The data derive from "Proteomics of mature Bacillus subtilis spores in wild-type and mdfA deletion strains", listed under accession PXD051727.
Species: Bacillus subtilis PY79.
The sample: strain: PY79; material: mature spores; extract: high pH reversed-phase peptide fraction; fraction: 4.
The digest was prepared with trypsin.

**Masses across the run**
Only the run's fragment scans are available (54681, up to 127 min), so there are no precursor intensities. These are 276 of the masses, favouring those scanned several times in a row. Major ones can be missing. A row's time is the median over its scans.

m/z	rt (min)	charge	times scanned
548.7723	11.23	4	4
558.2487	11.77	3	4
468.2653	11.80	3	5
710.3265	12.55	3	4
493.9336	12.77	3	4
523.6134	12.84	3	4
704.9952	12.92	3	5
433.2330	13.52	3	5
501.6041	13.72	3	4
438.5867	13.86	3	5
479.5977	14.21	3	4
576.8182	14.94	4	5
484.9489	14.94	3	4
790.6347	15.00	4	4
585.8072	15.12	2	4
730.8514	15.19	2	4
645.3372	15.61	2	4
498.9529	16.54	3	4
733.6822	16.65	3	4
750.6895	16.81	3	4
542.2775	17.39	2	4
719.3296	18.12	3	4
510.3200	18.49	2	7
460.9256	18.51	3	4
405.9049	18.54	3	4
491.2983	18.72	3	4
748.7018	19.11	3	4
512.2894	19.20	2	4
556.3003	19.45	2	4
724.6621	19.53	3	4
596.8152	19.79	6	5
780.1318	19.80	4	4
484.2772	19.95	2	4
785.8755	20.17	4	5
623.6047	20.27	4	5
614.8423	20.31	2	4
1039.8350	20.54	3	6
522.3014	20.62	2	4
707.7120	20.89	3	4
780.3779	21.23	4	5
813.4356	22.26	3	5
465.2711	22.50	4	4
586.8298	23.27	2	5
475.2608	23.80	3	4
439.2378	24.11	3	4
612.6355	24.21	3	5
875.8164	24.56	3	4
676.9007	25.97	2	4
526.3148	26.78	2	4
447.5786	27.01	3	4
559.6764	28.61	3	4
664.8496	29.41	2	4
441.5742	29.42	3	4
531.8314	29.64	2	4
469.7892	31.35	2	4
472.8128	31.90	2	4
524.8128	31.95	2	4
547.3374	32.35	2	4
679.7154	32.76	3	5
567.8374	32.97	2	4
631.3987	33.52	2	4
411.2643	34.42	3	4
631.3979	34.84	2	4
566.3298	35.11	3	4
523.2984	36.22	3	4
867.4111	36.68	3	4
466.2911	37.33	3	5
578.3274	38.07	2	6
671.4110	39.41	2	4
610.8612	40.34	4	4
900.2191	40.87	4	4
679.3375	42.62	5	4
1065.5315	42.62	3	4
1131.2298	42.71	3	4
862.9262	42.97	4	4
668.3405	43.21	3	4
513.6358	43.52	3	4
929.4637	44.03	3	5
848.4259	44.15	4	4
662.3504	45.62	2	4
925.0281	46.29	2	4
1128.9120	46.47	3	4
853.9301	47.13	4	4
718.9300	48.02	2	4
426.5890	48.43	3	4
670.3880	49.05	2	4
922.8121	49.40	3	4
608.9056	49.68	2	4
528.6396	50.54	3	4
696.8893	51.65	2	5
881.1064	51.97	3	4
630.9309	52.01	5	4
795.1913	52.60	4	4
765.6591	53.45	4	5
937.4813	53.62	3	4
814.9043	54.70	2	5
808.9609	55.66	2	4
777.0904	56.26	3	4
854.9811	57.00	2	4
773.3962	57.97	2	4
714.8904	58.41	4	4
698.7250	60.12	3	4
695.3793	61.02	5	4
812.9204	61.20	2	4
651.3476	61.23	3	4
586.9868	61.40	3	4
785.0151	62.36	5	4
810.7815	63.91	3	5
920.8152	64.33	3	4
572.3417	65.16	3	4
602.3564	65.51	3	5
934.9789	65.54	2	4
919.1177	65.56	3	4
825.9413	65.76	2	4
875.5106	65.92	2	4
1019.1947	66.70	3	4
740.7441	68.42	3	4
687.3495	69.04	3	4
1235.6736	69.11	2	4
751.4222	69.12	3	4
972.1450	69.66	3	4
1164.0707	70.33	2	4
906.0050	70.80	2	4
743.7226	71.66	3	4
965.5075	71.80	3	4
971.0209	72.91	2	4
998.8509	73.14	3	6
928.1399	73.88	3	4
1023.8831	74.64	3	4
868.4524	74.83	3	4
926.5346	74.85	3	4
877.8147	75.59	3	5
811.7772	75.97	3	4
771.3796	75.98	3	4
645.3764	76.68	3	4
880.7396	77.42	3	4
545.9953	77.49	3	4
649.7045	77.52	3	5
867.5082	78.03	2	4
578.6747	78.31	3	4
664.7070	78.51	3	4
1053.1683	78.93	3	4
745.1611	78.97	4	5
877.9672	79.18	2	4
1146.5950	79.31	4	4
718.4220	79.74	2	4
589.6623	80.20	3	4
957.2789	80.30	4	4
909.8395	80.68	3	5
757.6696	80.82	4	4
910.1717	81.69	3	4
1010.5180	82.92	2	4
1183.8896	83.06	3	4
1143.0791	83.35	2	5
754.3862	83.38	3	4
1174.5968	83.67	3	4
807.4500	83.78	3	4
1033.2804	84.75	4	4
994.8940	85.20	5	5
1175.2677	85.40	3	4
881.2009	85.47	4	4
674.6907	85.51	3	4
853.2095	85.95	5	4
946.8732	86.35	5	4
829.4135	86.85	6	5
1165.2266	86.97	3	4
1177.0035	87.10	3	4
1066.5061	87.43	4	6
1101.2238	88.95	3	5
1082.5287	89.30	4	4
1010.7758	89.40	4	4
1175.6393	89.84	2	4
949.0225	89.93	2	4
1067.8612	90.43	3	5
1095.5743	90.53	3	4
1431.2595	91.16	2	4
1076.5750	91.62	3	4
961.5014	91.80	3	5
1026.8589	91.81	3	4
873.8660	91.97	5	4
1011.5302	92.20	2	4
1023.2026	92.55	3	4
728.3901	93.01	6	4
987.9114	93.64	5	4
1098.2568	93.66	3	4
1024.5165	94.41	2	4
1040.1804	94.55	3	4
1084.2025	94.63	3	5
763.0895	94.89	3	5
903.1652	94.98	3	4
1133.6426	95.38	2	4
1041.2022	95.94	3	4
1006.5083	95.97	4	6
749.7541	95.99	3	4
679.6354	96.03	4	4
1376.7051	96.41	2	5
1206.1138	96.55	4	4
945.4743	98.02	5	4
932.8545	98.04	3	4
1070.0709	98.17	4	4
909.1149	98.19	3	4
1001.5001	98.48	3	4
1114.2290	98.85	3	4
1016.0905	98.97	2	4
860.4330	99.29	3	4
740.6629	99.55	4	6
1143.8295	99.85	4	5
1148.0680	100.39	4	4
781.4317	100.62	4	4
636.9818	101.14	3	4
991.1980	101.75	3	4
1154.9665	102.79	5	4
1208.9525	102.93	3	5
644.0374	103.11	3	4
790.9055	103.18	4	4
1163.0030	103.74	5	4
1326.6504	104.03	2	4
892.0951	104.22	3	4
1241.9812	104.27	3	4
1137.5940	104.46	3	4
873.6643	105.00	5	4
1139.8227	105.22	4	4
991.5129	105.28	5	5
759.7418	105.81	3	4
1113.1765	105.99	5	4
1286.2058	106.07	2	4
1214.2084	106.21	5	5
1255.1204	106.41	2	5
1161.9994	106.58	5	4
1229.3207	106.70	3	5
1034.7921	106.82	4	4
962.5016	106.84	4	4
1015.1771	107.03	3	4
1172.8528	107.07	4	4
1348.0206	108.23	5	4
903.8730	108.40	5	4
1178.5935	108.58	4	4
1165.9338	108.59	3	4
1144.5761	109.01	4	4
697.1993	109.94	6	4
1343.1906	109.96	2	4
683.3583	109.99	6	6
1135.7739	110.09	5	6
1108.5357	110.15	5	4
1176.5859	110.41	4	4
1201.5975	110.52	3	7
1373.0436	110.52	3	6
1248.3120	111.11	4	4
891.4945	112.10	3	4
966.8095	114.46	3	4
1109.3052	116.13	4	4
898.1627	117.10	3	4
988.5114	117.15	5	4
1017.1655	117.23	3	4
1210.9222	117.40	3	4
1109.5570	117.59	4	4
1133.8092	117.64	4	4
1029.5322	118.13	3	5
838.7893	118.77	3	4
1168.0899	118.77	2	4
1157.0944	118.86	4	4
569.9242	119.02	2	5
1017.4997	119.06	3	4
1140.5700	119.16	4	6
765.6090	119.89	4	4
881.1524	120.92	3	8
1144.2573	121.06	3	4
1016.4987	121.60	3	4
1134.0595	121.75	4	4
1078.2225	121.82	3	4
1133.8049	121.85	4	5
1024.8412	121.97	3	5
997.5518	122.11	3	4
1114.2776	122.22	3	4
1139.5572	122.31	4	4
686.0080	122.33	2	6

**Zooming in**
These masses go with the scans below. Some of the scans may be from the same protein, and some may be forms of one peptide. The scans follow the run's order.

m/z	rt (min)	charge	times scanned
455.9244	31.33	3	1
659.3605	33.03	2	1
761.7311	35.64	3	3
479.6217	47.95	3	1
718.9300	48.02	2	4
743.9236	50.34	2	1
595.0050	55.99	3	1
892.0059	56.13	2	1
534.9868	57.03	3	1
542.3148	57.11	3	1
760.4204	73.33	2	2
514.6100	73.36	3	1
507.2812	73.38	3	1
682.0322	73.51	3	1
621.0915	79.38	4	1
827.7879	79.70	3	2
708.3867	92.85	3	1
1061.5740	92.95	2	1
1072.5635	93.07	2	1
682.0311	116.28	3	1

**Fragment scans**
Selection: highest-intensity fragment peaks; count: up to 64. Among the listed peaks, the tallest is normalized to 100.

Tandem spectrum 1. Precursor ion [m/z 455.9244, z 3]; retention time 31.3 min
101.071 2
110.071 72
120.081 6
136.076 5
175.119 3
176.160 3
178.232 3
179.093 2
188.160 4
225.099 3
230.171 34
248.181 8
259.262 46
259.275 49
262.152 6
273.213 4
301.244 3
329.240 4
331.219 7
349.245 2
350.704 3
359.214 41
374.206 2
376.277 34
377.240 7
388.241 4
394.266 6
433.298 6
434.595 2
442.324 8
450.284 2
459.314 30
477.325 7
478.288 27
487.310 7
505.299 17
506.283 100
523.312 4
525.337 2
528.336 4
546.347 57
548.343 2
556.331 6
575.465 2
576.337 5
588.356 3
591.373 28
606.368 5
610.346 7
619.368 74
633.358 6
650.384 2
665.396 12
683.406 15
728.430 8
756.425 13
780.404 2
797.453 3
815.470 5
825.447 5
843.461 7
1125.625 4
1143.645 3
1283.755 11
Peak labels: 376.277 = y1; 523.312 = y2; 610.346 = y3; 374.206 = y4²⁺; 359.214 = b1; 506.283 = b2; 619.368 = b3; 756.425 = b4; 843.461 = b5; 459.314 = y2-CH4SO; 505.299 = y2-H2O; 546.347 = y3-CH4SO; 683.406 = y4-CH4SO; 825.447 = b5-H2O; 331.219 = a1; 478.288 = a2; 591.373 = a3; 728.430 = a4; 434.595 = prec-CH4SO³⁺; 225.099 = internal-HS; 110.071 = immonium H; 120.081 = immonium F; 230.171 = whole tag
Putative IDs:
1) [+229.1629]-EFIHSM[+15.9949]K[+229.1629] - 99%
From: Uncharacterized protein YbyB (ybyB, O31441)

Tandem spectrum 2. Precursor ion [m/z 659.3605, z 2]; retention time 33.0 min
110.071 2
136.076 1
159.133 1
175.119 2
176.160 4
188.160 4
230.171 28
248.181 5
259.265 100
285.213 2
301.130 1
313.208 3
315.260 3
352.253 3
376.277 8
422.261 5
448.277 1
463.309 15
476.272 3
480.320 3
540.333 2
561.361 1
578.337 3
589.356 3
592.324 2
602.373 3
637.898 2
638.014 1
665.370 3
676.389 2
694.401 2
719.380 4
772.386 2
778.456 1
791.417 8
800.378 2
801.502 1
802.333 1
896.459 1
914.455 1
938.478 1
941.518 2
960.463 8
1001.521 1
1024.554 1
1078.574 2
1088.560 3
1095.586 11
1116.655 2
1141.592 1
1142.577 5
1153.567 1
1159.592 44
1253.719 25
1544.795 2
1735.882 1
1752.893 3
Peak labels: 376.277 = y1; 463.309 = y2; 578.337 = y3; 665.370 = y4; 778.456 = y5; 941.518 = y6; 476.272 = b2-CH4SO; 589.356 = b3-CH4SO; 676.389 = b4-CH4SO; 791.417 = b5-CH4SO; 136.076 = immonium Y; 230.171 = whole tag
Putative IDs:
1) [+229.1629]-M[+15.9949]YLSN[+0.9840]SK[+229.1629] - 90%
From: Uncharacterized protein YhbB (yhbB, O31589)

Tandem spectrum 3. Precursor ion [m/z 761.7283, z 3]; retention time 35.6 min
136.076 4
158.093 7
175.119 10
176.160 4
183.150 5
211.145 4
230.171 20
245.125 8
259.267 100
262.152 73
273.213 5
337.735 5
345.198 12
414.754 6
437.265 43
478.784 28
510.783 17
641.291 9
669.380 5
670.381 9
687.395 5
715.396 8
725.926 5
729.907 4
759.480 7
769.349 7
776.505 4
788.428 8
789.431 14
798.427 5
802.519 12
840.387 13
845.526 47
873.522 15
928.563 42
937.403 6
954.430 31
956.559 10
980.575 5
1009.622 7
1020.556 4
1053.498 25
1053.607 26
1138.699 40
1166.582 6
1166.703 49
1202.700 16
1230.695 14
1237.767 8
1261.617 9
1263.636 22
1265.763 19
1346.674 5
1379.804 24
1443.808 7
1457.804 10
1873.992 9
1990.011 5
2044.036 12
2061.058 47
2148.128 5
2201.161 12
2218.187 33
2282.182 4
Peak labels: 175.119 = y1; 262.152 = y2; 641.291 = y5; 769.349 = y6; 840.387 = y7; 954.430 = y8; 1053.498 = y9; 1166.582 = y10; 1263.636 = y11; 345.198 = b1; 759.480 = b3; 873.522 = b4; 437.265 = b4²⁺; 1020.556 = b5; 510.783 = b5²⁺; 1230.695 = b7; 1443.808 = b9; 158.093 = y1-NH3; 245.125 = y2-NH3; 937.403 = y8-NH3; 1346.674 = y12-CH4SO; 956.559 = b5-CH4SO; 1053.607 = b6-CH4SO; 1166.703 = b7-CH4SO; 1265.763 = b8-CH4SO; 1379.804 = b9-CH4SO; 845.526 = a4; 1202.700 = a7; 136.076 = immonium Y; 230.171 = whole tag
Putative IDs:
1) [+229.1629]-DK[+229.1629]GNM[+15.9949]PLVNAQTYDSR - 99%
From: Uncharacterized protein YhbB (yhbB, O31589)

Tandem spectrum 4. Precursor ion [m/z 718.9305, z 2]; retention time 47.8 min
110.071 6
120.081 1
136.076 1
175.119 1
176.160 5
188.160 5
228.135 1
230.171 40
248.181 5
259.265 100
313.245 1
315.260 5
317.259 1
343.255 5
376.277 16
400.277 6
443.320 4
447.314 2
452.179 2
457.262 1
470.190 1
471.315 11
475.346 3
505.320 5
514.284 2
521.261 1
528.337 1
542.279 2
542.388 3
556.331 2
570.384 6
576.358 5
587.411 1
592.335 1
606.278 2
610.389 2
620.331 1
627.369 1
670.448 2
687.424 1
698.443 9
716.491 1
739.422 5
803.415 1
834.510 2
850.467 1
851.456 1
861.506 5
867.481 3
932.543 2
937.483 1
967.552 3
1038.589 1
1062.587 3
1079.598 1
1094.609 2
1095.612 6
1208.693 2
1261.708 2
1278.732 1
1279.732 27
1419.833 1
Peak labels: 376.277 = y1; 505.320 = y2; 576.358 = y3; 739.422 = y4; 867.481 = y5; 1094.609 = y8; 343.255 = b1; 400.277 = b2; 471.315 = b3; 570.384 = b4; 698.443 = b5; 861.506 = b6; 932.543 = b7; 315.260 = a1; 443.320 = a3; 542.388 = a4; 670.448 = a5; 228.135 = internal-GAV; 136.076 = immonium Y; 230.171 = whole tag
Putative IDs:
1) [+229.1629]-LGAVQYAEK[+229.1629] - 99%
From: Uncharacterized protein YhbB (yhbB, O31589)

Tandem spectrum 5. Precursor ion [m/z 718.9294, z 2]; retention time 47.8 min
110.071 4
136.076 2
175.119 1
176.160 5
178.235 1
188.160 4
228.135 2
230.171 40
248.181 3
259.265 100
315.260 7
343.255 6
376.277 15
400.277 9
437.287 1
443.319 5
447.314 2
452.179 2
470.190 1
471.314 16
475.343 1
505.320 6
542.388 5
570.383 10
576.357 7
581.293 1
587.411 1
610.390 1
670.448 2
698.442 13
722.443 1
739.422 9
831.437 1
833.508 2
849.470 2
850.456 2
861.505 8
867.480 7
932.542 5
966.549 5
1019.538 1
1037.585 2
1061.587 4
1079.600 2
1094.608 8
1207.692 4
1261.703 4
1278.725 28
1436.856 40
The same precursor as scan 4 and at about the same time. The peaks in common include that scan's b6, b7, y1, y2, y3, y4, y5 and y8.
Peak labels: 376.277 = y1; 505.320 = y2; 576.357 = y3; 739.422 = y4; 867.480 = y5; 966.549 = y6; 1037.585 = y7; 1094.608 = y8; 343.255 = b1; 400.277 = b2; 471.314 = b3; 570.383 = b4; 698.442 = b5; 861.505 = b6; 932.542 = b7; 1061.587 = b8; 849.470 = y5-H2O; 850.456 = y5-NH3; 315.260 = a1; 443.319 = a3; 542.388 = a4; 670.448 = a5; 833.508 = a6; 1436.856 = prec; 228.135 = internal-GAV; 136.076 = immonium Y; 230.171 = whole tag
Putative IDs:
1) [+229.1629]-LGAVQYAEK[+229.1629] - 99%
From: Uncharacterized protein YhbB (yhbB, O31589)

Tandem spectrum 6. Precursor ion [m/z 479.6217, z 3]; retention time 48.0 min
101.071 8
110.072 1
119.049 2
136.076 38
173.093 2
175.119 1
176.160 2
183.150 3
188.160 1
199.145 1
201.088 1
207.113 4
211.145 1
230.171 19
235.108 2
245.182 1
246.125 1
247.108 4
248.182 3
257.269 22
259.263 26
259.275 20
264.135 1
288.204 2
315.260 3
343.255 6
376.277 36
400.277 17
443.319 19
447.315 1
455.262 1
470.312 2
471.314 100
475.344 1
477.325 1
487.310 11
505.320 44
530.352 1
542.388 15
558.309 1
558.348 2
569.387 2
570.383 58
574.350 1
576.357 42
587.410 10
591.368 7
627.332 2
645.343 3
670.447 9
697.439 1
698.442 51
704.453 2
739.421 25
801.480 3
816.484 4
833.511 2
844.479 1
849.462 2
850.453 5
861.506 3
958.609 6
Same neutral mass as scan 5, in a different charge state and at about the same time. Recurring here: that scan's b3, b4, b5, b6, y1, y2, y3 and y4.
Peak labels: 376.277 = y1; 505.320 = y2; 576.357 = y3; 739.421 = y4; 343.255 = b1; 400.277 = b2; 471.314 = b3; 570.383 = b4; 698.442 = b5; 861.506 = b6; 487.310 = y2-H2O; 558.348 = y3-H2O; 849.462 = y5-H2O; 850.453 = y5-NH3; 844.479 = b6-NH3; 315.260 = a1; 443.319 = a3; 542.388 = a4; 670.447 = a5; 833.511 = a6; 173.093 = internal-AE-CO; 201.088 = internal-AE; 207.113 = internal-YA-CO; 235.108 = internal-YA; 101.071 = immonium Q; 136.076 = immonium Y; 230.171 = whole tag
Putative IDs:
1) [+229.1629]-LGAVQYAEK[+229.1629] - 99%
From: Uncharacterized protein YhbB (yhbB, O31589)

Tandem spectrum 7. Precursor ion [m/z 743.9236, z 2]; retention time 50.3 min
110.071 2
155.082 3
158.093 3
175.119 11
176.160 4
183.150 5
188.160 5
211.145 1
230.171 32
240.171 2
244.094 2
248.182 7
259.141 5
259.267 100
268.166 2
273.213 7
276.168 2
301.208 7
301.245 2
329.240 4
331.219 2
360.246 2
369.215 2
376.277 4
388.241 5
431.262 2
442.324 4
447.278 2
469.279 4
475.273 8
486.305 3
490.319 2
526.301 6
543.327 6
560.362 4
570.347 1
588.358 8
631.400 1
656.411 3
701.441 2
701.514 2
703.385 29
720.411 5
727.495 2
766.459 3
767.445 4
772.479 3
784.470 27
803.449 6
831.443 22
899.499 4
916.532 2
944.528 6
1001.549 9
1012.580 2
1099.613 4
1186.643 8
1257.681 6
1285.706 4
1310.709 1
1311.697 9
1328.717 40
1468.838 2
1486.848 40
Peak labels: 175.119 = y1; 276.168 = y2; 486.305 = y4; 543.327 = y5; 656.411 = y6; 784.470 = y7; 899.499 = y8; 1012.580 = y9; 1099.613 = y10; 1186.643 = y11; 301.208 = b1; 388.241 = b2; 475.273 = b3; 588.358 = b4; 703.385 = b5; 831.443 = b6; 944.528 = b7; 1001.549 = b8; 158.093 = y1-NH3; 259.141 = y2-NH3; 469.279 = y4-NH3; 526.301 = y5-NH3; 766.459 = y7-H2O; 767.445 = y7-NH3; 570.347 = b4-H2O; 273.213 = a1; 360.246 = a2; 447.278 = a3; 560.362 = a4; 803.449 = a6; 916.532 = a7; 1486.848 = prec; 268.166 = internal-IGP; 369.215 = internal-GPIT; 230.171 = whole tag
Putative IDs:
1) [+229.1629]-ASSLDQIGPITR - 99%
From: Glutamyl-tRNA(Gln) amidotransferase subunit A (gatA, O06491)

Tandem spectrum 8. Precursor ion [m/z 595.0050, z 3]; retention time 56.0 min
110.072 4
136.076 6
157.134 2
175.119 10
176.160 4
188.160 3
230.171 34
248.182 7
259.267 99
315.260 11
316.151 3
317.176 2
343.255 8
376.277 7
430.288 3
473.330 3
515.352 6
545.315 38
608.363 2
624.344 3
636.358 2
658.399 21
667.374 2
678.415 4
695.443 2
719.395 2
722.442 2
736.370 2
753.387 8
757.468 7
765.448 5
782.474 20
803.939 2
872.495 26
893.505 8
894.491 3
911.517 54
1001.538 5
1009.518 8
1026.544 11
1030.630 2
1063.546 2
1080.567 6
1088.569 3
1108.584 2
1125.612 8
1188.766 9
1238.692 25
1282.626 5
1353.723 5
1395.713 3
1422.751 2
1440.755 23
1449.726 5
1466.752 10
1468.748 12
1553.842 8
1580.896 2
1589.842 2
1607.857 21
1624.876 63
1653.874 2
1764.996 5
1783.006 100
Peak labels: 175.119 = y1; 695.443 = y3; 782.474 = y4; 911.517 = y5; 1026.544 = y6; 1125.612 = y7; 1238.692 = y8; 1353.723 = y9; 1440.755 = y10; 343.255 = b1; 430.288 = b2; 545.315 = b3; 658.399 = b4; 757.468 = b5; 872.495 = b6; 1001.538 = b7; 1088.569 = b8; 515.352 = y2-NH3; 678.415 = y3-NH3; 765.448 = y4-NH3; 893.505 = y5-H2O; 894.491 = y5-NH3; 1009.518 = y6-NH3; 1108.584 = y7-NH3; 1422.751 = y10-H2O; 315.260 = a1; 1783.006 = prec; 316.151 = internal-SDL; 608.363 = internal-SYK[+229.1629]; 136.076 = immonium Y; 230.171 = whole tag
Putative IDs:
1) [+229.1629]-ISDLVDESYK[+229.1629]R - 99%
From: Glutamyl-tRNA(Gln) amidotransferase subunit A (gatA, O06491)

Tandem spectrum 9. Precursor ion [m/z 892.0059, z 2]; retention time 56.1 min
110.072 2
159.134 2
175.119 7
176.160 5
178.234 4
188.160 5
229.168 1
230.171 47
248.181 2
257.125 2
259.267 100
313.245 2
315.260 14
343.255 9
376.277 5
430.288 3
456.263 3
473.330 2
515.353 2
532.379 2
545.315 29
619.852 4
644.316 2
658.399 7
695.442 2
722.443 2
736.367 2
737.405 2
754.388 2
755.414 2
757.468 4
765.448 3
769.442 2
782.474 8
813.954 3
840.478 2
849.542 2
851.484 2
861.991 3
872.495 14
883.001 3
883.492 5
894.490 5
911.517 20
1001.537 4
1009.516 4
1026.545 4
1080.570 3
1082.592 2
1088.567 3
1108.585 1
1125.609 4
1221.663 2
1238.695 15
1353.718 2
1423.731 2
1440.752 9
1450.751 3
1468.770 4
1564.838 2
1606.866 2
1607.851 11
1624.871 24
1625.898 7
Same neutral mass as scan 8, in a different charge state and at about the same time. Recurring here: scan 8's y3, y4, y5, y6, y7, y8, y9 and y10.
Peak labels: 175.119 = y1; 532.379 = y2; 695.442 = y3; 782.474 = y4; 911.517 = y5; 456.263 = y5²⁺; 1026.545 = y6; 1125.609 = y7; 1238.695 = y8; 619.852 = y8²⁺; 1353.718 = y9; 1440.752 = y10; 343.255 = b1; 430.288 = b2; 545.315 = b3; 658.399 = b4; 757.468 = b5; 872.495 = b6; 1001.537 = b7; 1088.567 = b8; 515.353 = y2-NH3; 765.448 = y4-NH3; 894.490 = y5-NH3; 1009.516 = y6-NH3; 1108.585 = y7-NH3; 1221.663 = y8-NH3; 1423.731 = y10-NH3; 315.260 = a1; 883.001 = prec-H2O²⁺; 883.492 = prec-NH3²⁺; 737.405 = internal-ESYK[+229.1629]; 230.171 = whole tag
Putative IDs:
1) [+229.1629]-ISDLVDESYK[+229.1629]R - 99%
From: Glutamyl-tRNA(Gln) amidotransferase subunit A (gatA, O06491)

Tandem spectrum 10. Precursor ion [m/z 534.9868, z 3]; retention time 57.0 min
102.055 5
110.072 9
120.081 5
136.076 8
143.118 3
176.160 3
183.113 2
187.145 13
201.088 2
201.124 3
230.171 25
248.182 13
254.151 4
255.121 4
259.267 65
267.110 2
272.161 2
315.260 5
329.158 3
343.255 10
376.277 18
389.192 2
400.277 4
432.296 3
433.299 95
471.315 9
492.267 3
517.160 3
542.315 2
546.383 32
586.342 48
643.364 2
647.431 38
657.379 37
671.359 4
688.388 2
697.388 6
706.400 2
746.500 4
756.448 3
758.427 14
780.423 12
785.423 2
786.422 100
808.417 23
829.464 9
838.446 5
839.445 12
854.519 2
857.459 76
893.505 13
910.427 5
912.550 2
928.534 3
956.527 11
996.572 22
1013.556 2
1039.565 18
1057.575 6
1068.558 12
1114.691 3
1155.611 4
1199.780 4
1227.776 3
Peak labels: 376.277 = y1; 433.299 = y2; 546.383 = y3; 647.431 = y4; 746.500 = y5; 343.255 = b1; 471.315 = b2; 586.342 = b3; 657.379 = b4; 786.422 = b5; 857.459 = b6; 956.527 = b7; 1057.575 = b8; 839.445 = b6-H2O; 1039.565 = b8-H2O; 315.260 = a1; 758.427 = a5; 829.464 = a6; 928.534 = a7; 183.113 = internal-VT-H2O; 201.088 = internal-AE; 201.124 = internal-VT; 254.151 = internal-AVT-H2O; 272.161 = internal-AVT; 102.055 = immonium E; 230.171 = whole tag
Putative IDs:
1) [+229.1629]-LQDAEAVTIGK[+229.1629] - 99%
From: Glutamyl-tRNA(Gln) amidotransferase subunit A (gatA, O06491)

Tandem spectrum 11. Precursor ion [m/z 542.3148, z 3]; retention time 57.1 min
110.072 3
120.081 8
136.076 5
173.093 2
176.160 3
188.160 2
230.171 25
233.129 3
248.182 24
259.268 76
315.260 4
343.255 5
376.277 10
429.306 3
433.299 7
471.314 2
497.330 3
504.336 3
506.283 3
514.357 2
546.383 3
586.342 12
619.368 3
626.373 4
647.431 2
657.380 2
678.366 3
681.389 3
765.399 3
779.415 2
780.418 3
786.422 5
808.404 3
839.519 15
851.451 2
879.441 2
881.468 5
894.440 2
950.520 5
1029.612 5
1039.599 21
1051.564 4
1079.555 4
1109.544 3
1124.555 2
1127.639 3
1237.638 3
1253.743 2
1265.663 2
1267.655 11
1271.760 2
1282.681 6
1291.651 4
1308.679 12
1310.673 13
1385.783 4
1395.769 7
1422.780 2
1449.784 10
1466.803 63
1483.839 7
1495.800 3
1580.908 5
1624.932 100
Peak labels: 376.277 = y1; 433.299 = y2; 546.383 = y3; 647.431 = y4; 1039.599 = y8; 1282.681 = y10; 343.255 = b1; 471.314 = b2; 586.342 = b3; 657.380 = b4; 808.404 = b5; 879.441 = b6; 1079.555 = b8; 1265.663 = y10-NH3; 315.260 = a1; 851.451 = a6; 1051.564 = a8; 1624.932 = prec; 230.171 = whole tag
Putative IDs:
1) [+229.1629]-LQDAEAVTIGK[+229.1629] and a sodium ion in place of a proton (+21.982 Da), position not fixed by the fragments - 40%
From: Glutamyl-tRNA(Gln) amidotransferase subunit A (gatA, O06491), if the peptide is right

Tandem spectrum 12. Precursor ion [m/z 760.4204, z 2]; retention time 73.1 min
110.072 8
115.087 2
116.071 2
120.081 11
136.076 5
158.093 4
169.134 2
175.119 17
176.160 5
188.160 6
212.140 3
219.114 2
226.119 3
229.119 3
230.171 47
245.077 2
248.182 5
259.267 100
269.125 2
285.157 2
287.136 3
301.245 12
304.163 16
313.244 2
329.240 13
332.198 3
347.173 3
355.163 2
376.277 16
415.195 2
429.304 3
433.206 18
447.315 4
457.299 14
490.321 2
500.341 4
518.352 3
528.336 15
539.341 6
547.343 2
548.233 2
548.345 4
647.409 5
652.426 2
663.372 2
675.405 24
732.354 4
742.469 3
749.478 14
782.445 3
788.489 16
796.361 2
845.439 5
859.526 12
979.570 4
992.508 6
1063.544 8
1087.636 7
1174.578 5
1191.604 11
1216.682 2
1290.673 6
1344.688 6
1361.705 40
Peak labels: 175.119 = y1; 304.163 = y2; 433.206 = y3; 548.233 = y4; 732.354 = y6; 845.439 = y7; 992.508 = y8; 1063.544 = y9; 1191.604 = y10; 329.240 = b1; 457.299 = b2; 528.336 = b3; 675.405 = b4; 788.489 = b5; 859.526 = b6; 1087.636 = b8; 1216.682 = b9; 158.093 = y1-NH3; 287.136 = y2-NH3; 415.195 = y3-H2O; 1174.578 = y10-NH3; 301.245 = a1; 429.304 = a2; 500.341 = a3; 647.409 = a4; 219.114 = internal-AF; 229.119 = internal-LD; 245.077 = internal-DE; 332.198 = internal-AFL; 347.173 = internal-QAF; 120.081 = immonium F; 230.171 = whole tag
Putative IDs:
1) [+229.1629]-VQAFLALDEER - 99%
From: Glutamyl-tRNA(Gln) amidotransferase subunit A (gatA, O06491)

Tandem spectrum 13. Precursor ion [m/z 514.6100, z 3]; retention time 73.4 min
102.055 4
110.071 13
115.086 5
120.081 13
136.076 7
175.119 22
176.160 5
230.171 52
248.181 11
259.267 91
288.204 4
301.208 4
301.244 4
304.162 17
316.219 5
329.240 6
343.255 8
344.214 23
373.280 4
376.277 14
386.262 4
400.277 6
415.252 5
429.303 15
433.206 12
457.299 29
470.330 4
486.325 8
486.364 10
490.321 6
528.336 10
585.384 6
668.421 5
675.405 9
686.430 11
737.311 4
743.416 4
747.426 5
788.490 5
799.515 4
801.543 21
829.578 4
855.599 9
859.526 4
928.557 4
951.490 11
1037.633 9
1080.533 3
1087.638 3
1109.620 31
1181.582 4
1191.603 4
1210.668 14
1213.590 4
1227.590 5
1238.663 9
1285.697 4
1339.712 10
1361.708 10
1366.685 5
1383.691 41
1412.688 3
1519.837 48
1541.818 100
Against scan 12, this peptide measures about 21.98 Da heavier. Recurring here: scan 12's b2, b3, b4, b5, b6, y1, y2 and y3. Moved by the same mass: scan 12's b8 to 1109.620, b9 to 1238.663, y10 to 1213.590.
Peak labels: 175.119 = y1; 304.162 = y2; 433.206 = y3; 1213.590 = y10; 329.240 = b1; 457.299 = b2; 528.336 = b3; 675.405 = b4; 788.490 = b5; 859.526 = b6; 1109.620 = b8; 1238.663 = b9; 737.311 = y6-NH3; 301.244 = a1; 429.303 = a2; 1210.668 = a9; 1541.818 = prec; 102.055 = immonium E; 120.081 = immonium F; 230.171 = whole tag
Putative IDs:
1) [+229.1629]-VQAFLALDEER + a sodium ion in place of a proton (+21.982 Da) (site open) - 90%
From: Glutamyl-tRNA(Gln) amidotransferase subunit A (gatA, O06491)

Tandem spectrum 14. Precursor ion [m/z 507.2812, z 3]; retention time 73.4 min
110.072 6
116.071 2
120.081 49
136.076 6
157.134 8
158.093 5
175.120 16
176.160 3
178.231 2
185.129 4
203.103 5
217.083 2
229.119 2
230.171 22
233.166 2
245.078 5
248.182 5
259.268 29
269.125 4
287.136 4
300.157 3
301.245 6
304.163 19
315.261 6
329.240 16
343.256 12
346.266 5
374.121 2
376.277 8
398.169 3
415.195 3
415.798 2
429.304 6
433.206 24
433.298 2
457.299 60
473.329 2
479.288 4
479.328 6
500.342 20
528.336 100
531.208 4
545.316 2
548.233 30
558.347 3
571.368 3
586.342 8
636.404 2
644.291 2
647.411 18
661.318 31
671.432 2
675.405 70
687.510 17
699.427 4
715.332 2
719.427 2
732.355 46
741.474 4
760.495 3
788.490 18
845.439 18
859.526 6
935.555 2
Same neutral mass as scan 12, in a different charge state and at about the same time. Recurring here: that scan's b5, b6, y1, y2, y3, y4, y6 and y7.
Peak labels: 175.120 = y1; 304.163 = y2; 433.206 = y3; 548.233 = y4; 661.318 = y5; 732.355 = y6; 845.439 = y7; 329.240 = b1; 457.299 = b2; 528.336 = b3; 675.405 = b4; 788.490 = b5; 859.526 = b6; 158.093 = y1-NH3; 287.136 = y2-NH3; 415.195 = y3-H2O; 531.208 = y4-NH3; 644.291 = y5-NH3; 715.332 = y6-NH3; 301.245 = a1; 429.304 = a2; 500.342 = a3; 647.411 = a4; 760.495 = a5; 157.134 = internal-LA-CO; 185.129 = internal-LA; 217.083 = internal-DE-CO; 229.119 = internal-LD; 245.078 = internal-DE; 300.157 = internal-ALD; 374.121 = internal-DEE; 120.081 = immonium F; 230.171 = whole tag
Putative IDs:
1) [+229.1629]-VQAFLALDEER - 99%
From: Glutamyl-tRNA(Gln) amidotransferase subunit A (gatA, O06491)

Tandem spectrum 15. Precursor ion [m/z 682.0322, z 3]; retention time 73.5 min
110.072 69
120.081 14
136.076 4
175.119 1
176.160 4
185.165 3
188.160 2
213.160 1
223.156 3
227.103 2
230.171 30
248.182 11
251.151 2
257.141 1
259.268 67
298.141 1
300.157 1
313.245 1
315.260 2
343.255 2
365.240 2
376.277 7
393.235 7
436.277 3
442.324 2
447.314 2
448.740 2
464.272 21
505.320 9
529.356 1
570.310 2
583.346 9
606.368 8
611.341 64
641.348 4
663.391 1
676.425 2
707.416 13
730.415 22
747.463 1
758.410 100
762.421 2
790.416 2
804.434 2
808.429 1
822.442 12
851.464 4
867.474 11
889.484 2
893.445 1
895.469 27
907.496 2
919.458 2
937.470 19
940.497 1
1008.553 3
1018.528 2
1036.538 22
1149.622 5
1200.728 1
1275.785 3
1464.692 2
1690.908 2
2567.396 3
Peak labels: 505.320 = y2; 606.368 = y3; 707.416 = y4; 822.442 = y5; 937.470 = y6; 1036.538 = y7; 1149.622 = y8; 393.235 = b1; 464.272 = b2; 611.341 = b3; 758.410 = b4; 895.469 = b5; 1008.553 = b6; 804.434 = y5-H2O; 919.458 = y6-H2O; 1018.528 = y7-H2O; 365.240 = a1; 436.277 = a2; 583.346 = a3; 730.415 = a4; 867.474 = a5; 185.165 = internal-IV-CO; 213.160 = internal-IV; 223.156 = internal-HI-CO; 251.151 = internal-HI; 110.072 = immonium H; 120.081 = immonium F; 136.076 = immonium Y; 230.171 = whole tag
Putative IDs:
1) [+229.1629]-YAFFHIVDDTTK[+229.1629]E - 99%
From: Uncharacterized protein YhbB (yhbB, O31589)

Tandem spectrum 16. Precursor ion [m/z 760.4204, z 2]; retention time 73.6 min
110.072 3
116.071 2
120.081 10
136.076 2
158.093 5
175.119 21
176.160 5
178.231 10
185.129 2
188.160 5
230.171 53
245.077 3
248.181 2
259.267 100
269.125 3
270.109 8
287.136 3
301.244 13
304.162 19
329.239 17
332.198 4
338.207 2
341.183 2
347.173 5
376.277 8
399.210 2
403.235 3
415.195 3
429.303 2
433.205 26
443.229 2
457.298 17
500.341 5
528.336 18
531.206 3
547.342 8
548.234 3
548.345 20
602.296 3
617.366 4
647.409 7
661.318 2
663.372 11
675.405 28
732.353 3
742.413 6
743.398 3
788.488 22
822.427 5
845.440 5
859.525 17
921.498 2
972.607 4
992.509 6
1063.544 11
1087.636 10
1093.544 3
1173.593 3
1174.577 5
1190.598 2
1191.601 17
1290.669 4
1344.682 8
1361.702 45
Same precursor as scan 12. Recurring here: scan 12's y2, y3, y4, y6, y7, y8, y9 and y10.
Peak labels: 175.119 = y1; 304.162 = y2; 433.205 = y3; 548.234 = y4; 661.318 = y5; 732.353 = y6; 845.440 = y7; 992.509 = y8; 1063.544 = y9; 1191.601 = y10; 329.239 = b1; 457.298 = b2; 528.336 = b3; 675.405 = b4; 788.488 = b5; 859.525 = b6; 972.607 = b7; 1087.636 = b8; 158.093 = y1-NH3; 287.136 = y2-NH3; 415.195 = y3-H2O; 531.206 = y4-NH3; 1173.593 = y10-H2O; 1174.577 = y10-NH3; 301.244 = a1; 429.303 = a2; 500.341 = a3; 647.409 = a4; 185.129 = internal-LA; 245.077 = internal-DE; 332.198 = internal-AFL; 347.173 = internal-QAF; 403.235 = internal-AFLA; 120.081 = immonium F; 230.171 = whole tag
Putative IDs:
1) [+229.1629]-VQAFLALDEER - 99%
From: Glutamyl-tRNA(Gln) amidotransferase subunit A (gatA, O06491)

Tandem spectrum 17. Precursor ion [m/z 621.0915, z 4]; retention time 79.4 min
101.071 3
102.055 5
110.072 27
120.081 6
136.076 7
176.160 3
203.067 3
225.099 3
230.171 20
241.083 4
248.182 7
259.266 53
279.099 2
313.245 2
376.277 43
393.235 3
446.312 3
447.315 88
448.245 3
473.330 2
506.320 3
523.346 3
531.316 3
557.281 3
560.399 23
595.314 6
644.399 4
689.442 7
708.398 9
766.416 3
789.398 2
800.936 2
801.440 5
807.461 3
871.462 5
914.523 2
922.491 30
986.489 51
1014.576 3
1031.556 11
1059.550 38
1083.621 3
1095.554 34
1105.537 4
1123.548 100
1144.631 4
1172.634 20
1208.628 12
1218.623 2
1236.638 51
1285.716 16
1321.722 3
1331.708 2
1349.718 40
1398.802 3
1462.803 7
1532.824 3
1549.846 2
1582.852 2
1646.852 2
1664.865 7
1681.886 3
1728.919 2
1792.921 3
Peak labels: 376.277 = y1; 447.315 = y2; 560.399 = y3; 689.442 = y4; 448.245 = b2; 595.314 = b3; 708.398 = b4; 871.462 = b5; 986.489 = b6; 1123.548 = b7; 1236.638 = b8; 1349.718 = b9; 1462.803 = b10; 1549.846 = b11; 1664.865 = b12; 1792.921 = b13; 914.523 = y6-H2O; 531.316 = b3-CH4SO; 644.399 = b4-CH4SO; 807.461 = b5-CH4SO; 922.491 = b6-CH4SO; 1059.550 = b7-CH4SO; 1105.537 = b7-H2O; 1172.634 = b8-CH4SO; 1218.623 = b8-H2O; 1285.716 = b9-CH4SO; 1331.708 = b9-H2O; 1398.802 = b10-CH4SO; 766.416 = b11-H2O²⁺; 1646.852 = b12-H2O; 1728.919 = b13-CH4SO; 1095.554 = a7; 1321.722 = a9; 203.067 = internal-SD; 279.099 = internal-YD; 101.071 = immonium Q; 102.055 = immonium E; 110.072 = immonium H; 120.081 = immonium F; 136.076 = immonium Y; 230.171 = whole tag
Putative IDs:
1) [+229.1629]-M[+15.9949]AFLYDHILISDQEIAK[+229.1629] - 99%
From: Uncharacterized protein YhbB (yhbB, O31589)

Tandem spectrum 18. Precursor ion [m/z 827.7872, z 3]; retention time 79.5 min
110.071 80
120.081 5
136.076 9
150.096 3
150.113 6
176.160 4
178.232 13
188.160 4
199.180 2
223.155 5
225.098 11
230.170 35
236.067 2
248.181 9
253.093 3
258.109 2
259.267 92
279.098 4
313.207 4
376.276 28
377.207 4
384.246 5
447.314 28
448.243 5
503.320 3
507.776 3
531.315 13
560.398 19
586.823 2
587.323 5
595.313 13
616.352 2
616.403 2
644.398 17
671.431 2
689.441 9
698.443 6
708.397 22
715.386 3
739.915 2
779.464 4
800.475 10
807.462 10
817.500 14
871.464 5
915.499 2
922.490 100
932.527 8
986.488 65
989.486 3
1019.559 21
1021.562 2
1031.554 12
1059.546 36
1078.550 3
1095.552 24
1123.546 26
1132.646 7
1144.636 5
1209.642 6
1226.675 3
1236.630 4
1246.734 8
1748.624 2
Same neutral mass as scan 17, at another charge and at about the same time. The peaks in common include that scan's b5, b6, b7, b8, y1, y2, y3 and y4.
Peak labels: 376.276 = y1; 447.314 = y2; 560.398 = y3; 689.441 = y4; 817.500 = y5; 932.527 = y6; 1019.559 = y7; 1132.646 = y8; 377.207 = b1; 448.243 = b2; 595.313 = b3; 708.397 = b4; 871.464 = b5; 986.488 = b6; 1123.546 = b7; 1236.630 = b8; 671.431 = y4-H2O; 800.475 = y5-NH3; 915.499 = y6-NH3; 384.246 = b2-CH4SO; 531.315 = b3-CH4SO; 644.398 = b4-CH4SO; 807.462 = b5-CH4SO; 922.490 = b6-CH4SO; 1059.546 = b7-CH4SO; 1095.552 = a7; 225.098 = internal-DH-CO; 253.093 = internal-DH; 258.109 = internal-QE; 279.098 = internal-YD; 110.071 = immonium H; 120.081 = immonium F; 136.076 = immonium Y; 230.170 = whole tag
Putative IDs:
1) [+229.1629]-M[+15.9949]AFLYDHILISDQEIAK[+229.1629] - 99%
From: Uncharacterized protein YhbB (yhbB, O31589)

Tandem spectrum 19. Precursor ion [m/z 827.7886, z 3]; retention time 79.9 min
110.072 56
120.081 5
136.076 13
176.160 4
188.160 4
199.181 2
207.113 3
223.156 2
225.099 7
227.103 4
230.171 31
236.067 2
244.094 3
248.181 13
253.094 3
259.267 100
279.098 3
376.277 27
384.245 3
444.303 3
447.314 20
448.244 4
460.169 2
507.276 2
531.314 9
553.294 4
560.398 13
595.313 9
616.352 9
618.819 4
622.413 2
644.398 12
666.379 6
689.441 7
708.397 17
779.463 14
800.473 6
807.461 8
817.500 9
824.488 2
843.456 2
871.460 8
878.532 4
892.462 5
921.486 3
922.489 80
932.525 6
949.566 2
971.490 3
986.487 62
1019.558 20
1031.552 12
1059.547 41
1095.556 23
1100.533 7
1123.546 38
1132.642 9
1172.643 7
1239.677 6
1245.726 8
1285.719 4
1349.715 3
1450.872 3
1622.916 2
The same precursor as scan 18 and at about the same time. Shared peaks include that scan's y1, y2, y3, y4, y5, y6, y7 and y8.
Peak labels: 376.277 = y1; 447.314 = y2; 560.398 = y3; 689.441 = y4; 817.500 = y5; 932.525 = y6; 1019.558 = y7; 1132.642 = y8; 1245.726 = y9; 448.244 = b2; 595.313 = b3; 708.397 = b4; 871.460 = b5; 986.487 = b6; 1123.546 = b7; 618.819 = b8²⁺; 1349.715 = b9; 800.473 = y5-NH3; 384.245 = b2-CH4SO; 531.314 = b3-CH4SO; 644.398 = b4-CH4SO; 807.461 = b5-CH4SO; 922.489 = b6-CH4SO; 1059.547 = b7-CH4SO; 1285.719 = b9-CH4SO; 1095.556 = a7; 225.099 = internal-DH-CO; 244.094 = internal-DQ; 253.094 = internal-DH; 279.098 = internal-YD; 460.169 = internal-SDQE; 110.072 = immonium H; 120.081 = immonium F; 136.076 = immonium Y; 230.171 = whole tag
Putative IDs:
1) [+229.1629]-M[+15.9949]AFLYDHILISDQEIAK[+229.1629] - 99%
From: Uncharacterized protein YhbB (yhbB, O31589)

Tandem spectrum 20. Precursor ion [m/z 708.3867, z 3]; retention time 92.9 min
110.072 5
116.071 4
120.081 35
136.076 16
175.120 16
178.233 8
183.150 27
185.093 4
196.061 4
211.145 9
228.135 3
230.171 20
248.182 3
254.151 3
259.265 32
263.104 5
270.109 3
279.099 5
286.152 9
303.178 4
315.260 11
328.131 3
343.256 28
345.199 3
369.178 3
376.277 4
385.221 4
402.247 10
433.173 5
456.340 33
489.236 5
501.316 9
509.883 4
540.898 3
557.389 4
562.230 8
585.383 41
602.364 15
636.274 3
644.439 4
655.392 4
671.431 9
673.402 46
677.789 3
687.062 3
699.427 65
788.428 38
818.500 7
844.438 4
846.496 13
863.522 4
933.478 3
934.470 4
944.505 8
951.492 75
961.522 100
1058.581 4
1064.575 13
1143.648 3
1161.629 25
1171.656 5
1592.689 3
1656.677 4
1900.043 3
Peak labels: 175.120 = y1; 303.178 = y2; 402.247 = y3; 501.316 = y4; 602.364 = y5; 673.402 = y6; 788.428 = y7; 951.492 = y8; 1064.575 = y9; 1161.629 = y10; 343.256 = b1; 456.340 = b2; 585.383 = b3; 699.427 = b4; 846.496 = b5; 961.522 = b6; 1058.581 = b7; 1171.656 = b8; 286.152 = y2-NH3; 385.221 = y3-NH3; 655.392 = y6-H2O; 933.478 = y8-H2O; 934.470 = y8-NH3; 944.505 = b6-NH3; 315.260 = a1; 557.389 = a3; 671.431 = a4; 818.500 = a5; 183.150 = internal-PI-CO; 211.145 = internal-PI; 228.135 = internal-VQ; 263.104 = internal-FD; 279.099 = internal-YD; 489.236 = internal-DPIY; 120.081 = immonium F; 136.076 = immonium Y; 230.171 = whole tag
Putative IDs:
1) [+229.1629]-ILENFDPIYDATVVQR isolated at M+1 - 99%
From: Glutamyl-tRNA(Gln) amidotransferase subunit A (gatA, O06491)

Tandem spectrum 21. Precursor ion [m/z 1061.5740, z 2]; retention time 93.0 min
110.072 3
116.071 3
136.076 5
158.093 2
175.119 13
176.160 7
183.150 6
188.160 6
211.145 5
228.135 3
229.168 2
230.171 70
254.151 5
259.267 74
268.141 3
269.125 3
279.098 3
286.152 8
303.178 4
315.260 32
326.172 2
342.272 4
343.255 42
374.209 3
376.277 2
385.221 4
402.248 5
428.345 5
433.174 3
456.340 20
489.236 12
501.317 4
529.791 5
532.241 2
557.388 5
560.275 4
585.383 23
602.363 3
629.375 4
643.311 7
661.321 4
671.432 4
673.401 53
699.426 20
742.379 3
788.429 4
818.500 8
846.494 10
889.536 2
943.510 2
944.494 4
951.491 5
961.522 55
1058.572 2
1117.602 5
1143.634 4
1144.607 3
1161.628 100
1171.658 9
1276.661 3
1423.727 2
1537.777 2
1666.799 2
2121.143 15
Peak labels: 175.119 = y1; 303.178 = y2; 402.248 = y3; 501.317 = y4; 602.363 = y5; 673.401 = y6; 788.429 = y7; 951.491 = y8; 1161.628 = y10; 1276.661 = y11; 1423.727 = y12; 1537.777 = y13; 1666.799 = y14; 343.255 = b1; 456.340 = b2; 585.383 = b3; 699.426 = b4; 846.494 = b5; 961.522 = b6; 1058.572 = b7; 1171.658 = b8; 158.093 = y1-NH3; 286.152 = y2-NH3; 385.221 = y3-NH3; 1144.607 = y10-NH3; 943.510 = b6-H2O; 944.494 = b6-NH3; 315.260 = a1; 428.345 = a2; 557.388 = a3; 671.432 = a4; 818.500 = a5; 183.150 = internal-PI-CO; 211.145 = internal-PI; 228.135 = internal-VQ; 279.098 = internal-YD; 326.172 = internal-DPI; 374.209 = internal-PIY; 489.236 = internal-DPIY; 560.275 = internal-PIYDA; 661.321 = internal-PIYDAT; 136.076 = immonium Y; 230.171 = whole tag
Putative IDs:
1) [+229.1629]-ILENFDPIYDATVVQR - 99%
From: Glutamyl-tRNA(Gln) amidotransferase subunit A (gatA, O06491)

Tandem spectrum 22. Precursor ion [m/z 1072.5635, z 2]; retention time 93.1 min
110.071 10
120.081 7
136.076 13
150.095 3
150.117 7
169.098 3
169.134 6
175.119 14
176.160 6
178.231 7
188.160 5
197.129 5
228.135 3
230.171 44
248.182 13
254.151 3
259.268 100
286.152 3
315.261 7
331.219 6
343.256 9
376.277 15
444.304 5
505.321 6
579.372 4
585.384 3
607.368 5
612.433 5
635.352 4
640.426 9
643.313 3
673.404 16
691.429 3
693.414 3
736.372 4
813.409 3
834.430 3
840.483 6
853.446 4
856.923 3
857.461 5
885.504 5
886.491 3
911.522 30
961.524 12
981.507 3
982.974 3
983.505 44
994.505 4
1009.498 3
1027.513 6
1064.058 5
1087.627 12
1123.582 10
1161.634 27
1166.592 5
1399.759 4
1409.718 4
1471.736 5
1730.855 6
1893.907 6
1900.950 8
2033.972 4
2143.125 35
Peak labels: 175.119 = y1; 673.404 = y6; 1161.634 = y10; 343.256 = b1; 607.368 = b3; 983.505 = b6; 1471.736 = b10; 286.152 = y2-NH3; 315.261 = a1; 579.372 = a3; 1064.058 = prec-NH3²⁺; 120.081 = immonium F; 136.076 = immonium Y; 230.171 = whole tag
Putative IDs:
1) [+229.1629]-ILENFDPIYDATVVQR and a sodium ion in place of a proton (+21.982 Da), position not fixed by the fragments - 40%
From: Glutamyl-tRNA(Gln) amidotransferase subunit A (gatA, O06491), if the peptide is right

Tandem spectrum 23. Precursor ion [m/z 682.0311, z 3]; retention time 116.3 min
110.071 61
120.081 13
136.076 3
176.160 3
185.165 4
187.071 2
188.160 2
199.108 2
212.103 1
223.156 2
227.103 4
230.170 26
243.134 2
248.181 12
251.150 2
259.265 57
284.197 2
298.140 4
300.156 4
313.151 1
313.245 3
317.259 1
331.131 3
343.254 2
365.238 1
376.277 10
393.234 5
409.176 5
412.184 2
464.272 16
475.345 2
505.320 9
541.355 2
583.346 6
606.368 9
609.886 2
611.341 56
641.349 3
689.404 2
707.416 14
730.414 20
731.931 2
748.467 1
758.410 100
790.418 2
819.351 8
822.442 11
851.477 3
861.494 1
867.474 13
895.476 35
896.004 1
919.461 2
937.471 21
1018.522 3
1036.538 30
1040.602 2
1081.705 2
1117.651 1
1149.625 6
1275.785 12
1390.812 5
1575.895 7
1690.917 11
Same precursor as scan 15, but 43 min later. Recurring here: scan 15's b5, y2, y3, y4, y5, y6, y7 and y8.
Peak labels: 505.320 = y2; 606.368 = y3; 707.416 = y4; 822.442 = y5; 937.471 = y6; 1036.538 = y7; 1149.625 = y8; 393.234 = b1; 464.272 = b2; 611.341 = b3; 758.410 = b4; 895.476 = b5; 689.404 = y4-H2O; 919.461 = y6-H2O; 1018.522 = y7-H2O; 365.238 = a1; 583.346 = a3; 730.414 = a4; 867.474 = a5; 223.156 = internal-HI-CO; 251.150 = internal-HI; 110.071 = immonium H; 120.081 = immonium F; 136.076 = immonium Y; 230.170 = whole tag
Putative IDs:
1) [+229.1629]-YAFFHIVDDTTK[+229.1629]E - 99%
From: Uncharacterized protein YhbB (yhbB, O31589)

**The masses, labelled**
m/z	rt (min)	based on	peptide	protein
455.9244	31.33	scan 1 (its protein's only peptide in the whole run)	[+229.1629]-EFIHSM[+15.9949]K[+229.1629]	ybyB (rests on one peptide)
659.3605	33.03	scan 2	[+229.1629]-M[+15.9949]YLSN[+0.9840]SK[+229.1629]	yhbB
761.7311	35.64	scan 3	[+229.1629]-DK[+229.1629]GNM[+15.9949]PLVNAQTYDSR	yhbB
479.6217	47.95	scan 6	[+229.1629]-LGAVQYAEK[+229.1629]	yhbB
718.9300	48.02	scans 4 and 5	[+229.1629]-LGAVQYAEK[+229.1629]	yhbB
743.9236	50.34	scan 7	[+229.1629]-ASSLDQIGPITR	gatA
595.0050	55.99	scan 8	[+229.1629]-ISDLVDESYK[+229.1629]R	gatA
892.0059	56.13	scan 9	[+229.1629]-ISDLVDESYK[+229.1629]R	gatA
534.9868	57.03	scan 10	[+229.1629]-LQDAEAVTIGK[+229.1629]	gatA
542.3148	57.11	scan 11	[+229.1629]-LQDAEAVTIGK[+229.1629] with a sodium ion in place of a proton (+21.982 Da); the site is not settled (only a guess)	gatA, if the peptide is right
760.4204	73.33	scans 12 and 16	[+229.1629]-VQAFLALDEER	gatA
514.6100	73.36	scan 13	[+229.1629]-VQAFLALDEER + a sodium ion in place of a proton (+21.982 Da) (site open)	gatA
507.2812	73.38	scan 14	[+229.1629]-VQAFLALDEER	gatA
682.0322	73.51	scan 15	[+229.1629]-YAFFHIVDDTTK[+229.1629]E	yhbB
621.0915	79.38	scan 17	[+229.1629]-M[+15.9949]AFLYDHILISDQEIAK[+229.1629]	yhbB
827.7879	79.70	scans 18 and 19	[+229.1629]-M[+15.9949]AFLYDHILISDQEIAK[+229.1629]	yhbB
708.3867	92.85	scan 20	[+229.1629]-ILENFDPIYDATVVQR isolated at M+1	gatA
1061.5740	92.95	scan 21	[+229.1629]-ILENFDPIYDATVVQR	gatA
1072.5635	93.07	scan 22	[+229.1629]-ILENFDPIYDATVVQR, carrying a sodium ion in place of a proton (+21.982 Da) at an undetermined site (only a guess)	gatA, if the peptide is right
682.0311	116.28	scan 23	[+229.1629]-YAFFHIVDDTTK[+229.1629]E	yhbB

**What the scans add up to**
- Scans 2, 3, 4, 5, 6, 15, 17, 18, 19 and 23: 5 peptides of Uncharacterized protein YhbB (yhbB, O31589). These scans cover residues 103-119, 152-160, 220-226, 266-281 and 299-311 of its 311 residues.
- Scans 7, 8, 9, 10, 12, 13, 14, 16, 20 and 21: 5 peptides of Glutamyl-tRNA(Gln) amidotransferase subunit A (gatA, O06491). These scans cover residues 22-32, 40-50, 95-121 and 207-218 of its 485 residues. Scans 11 and 22 may belong here too.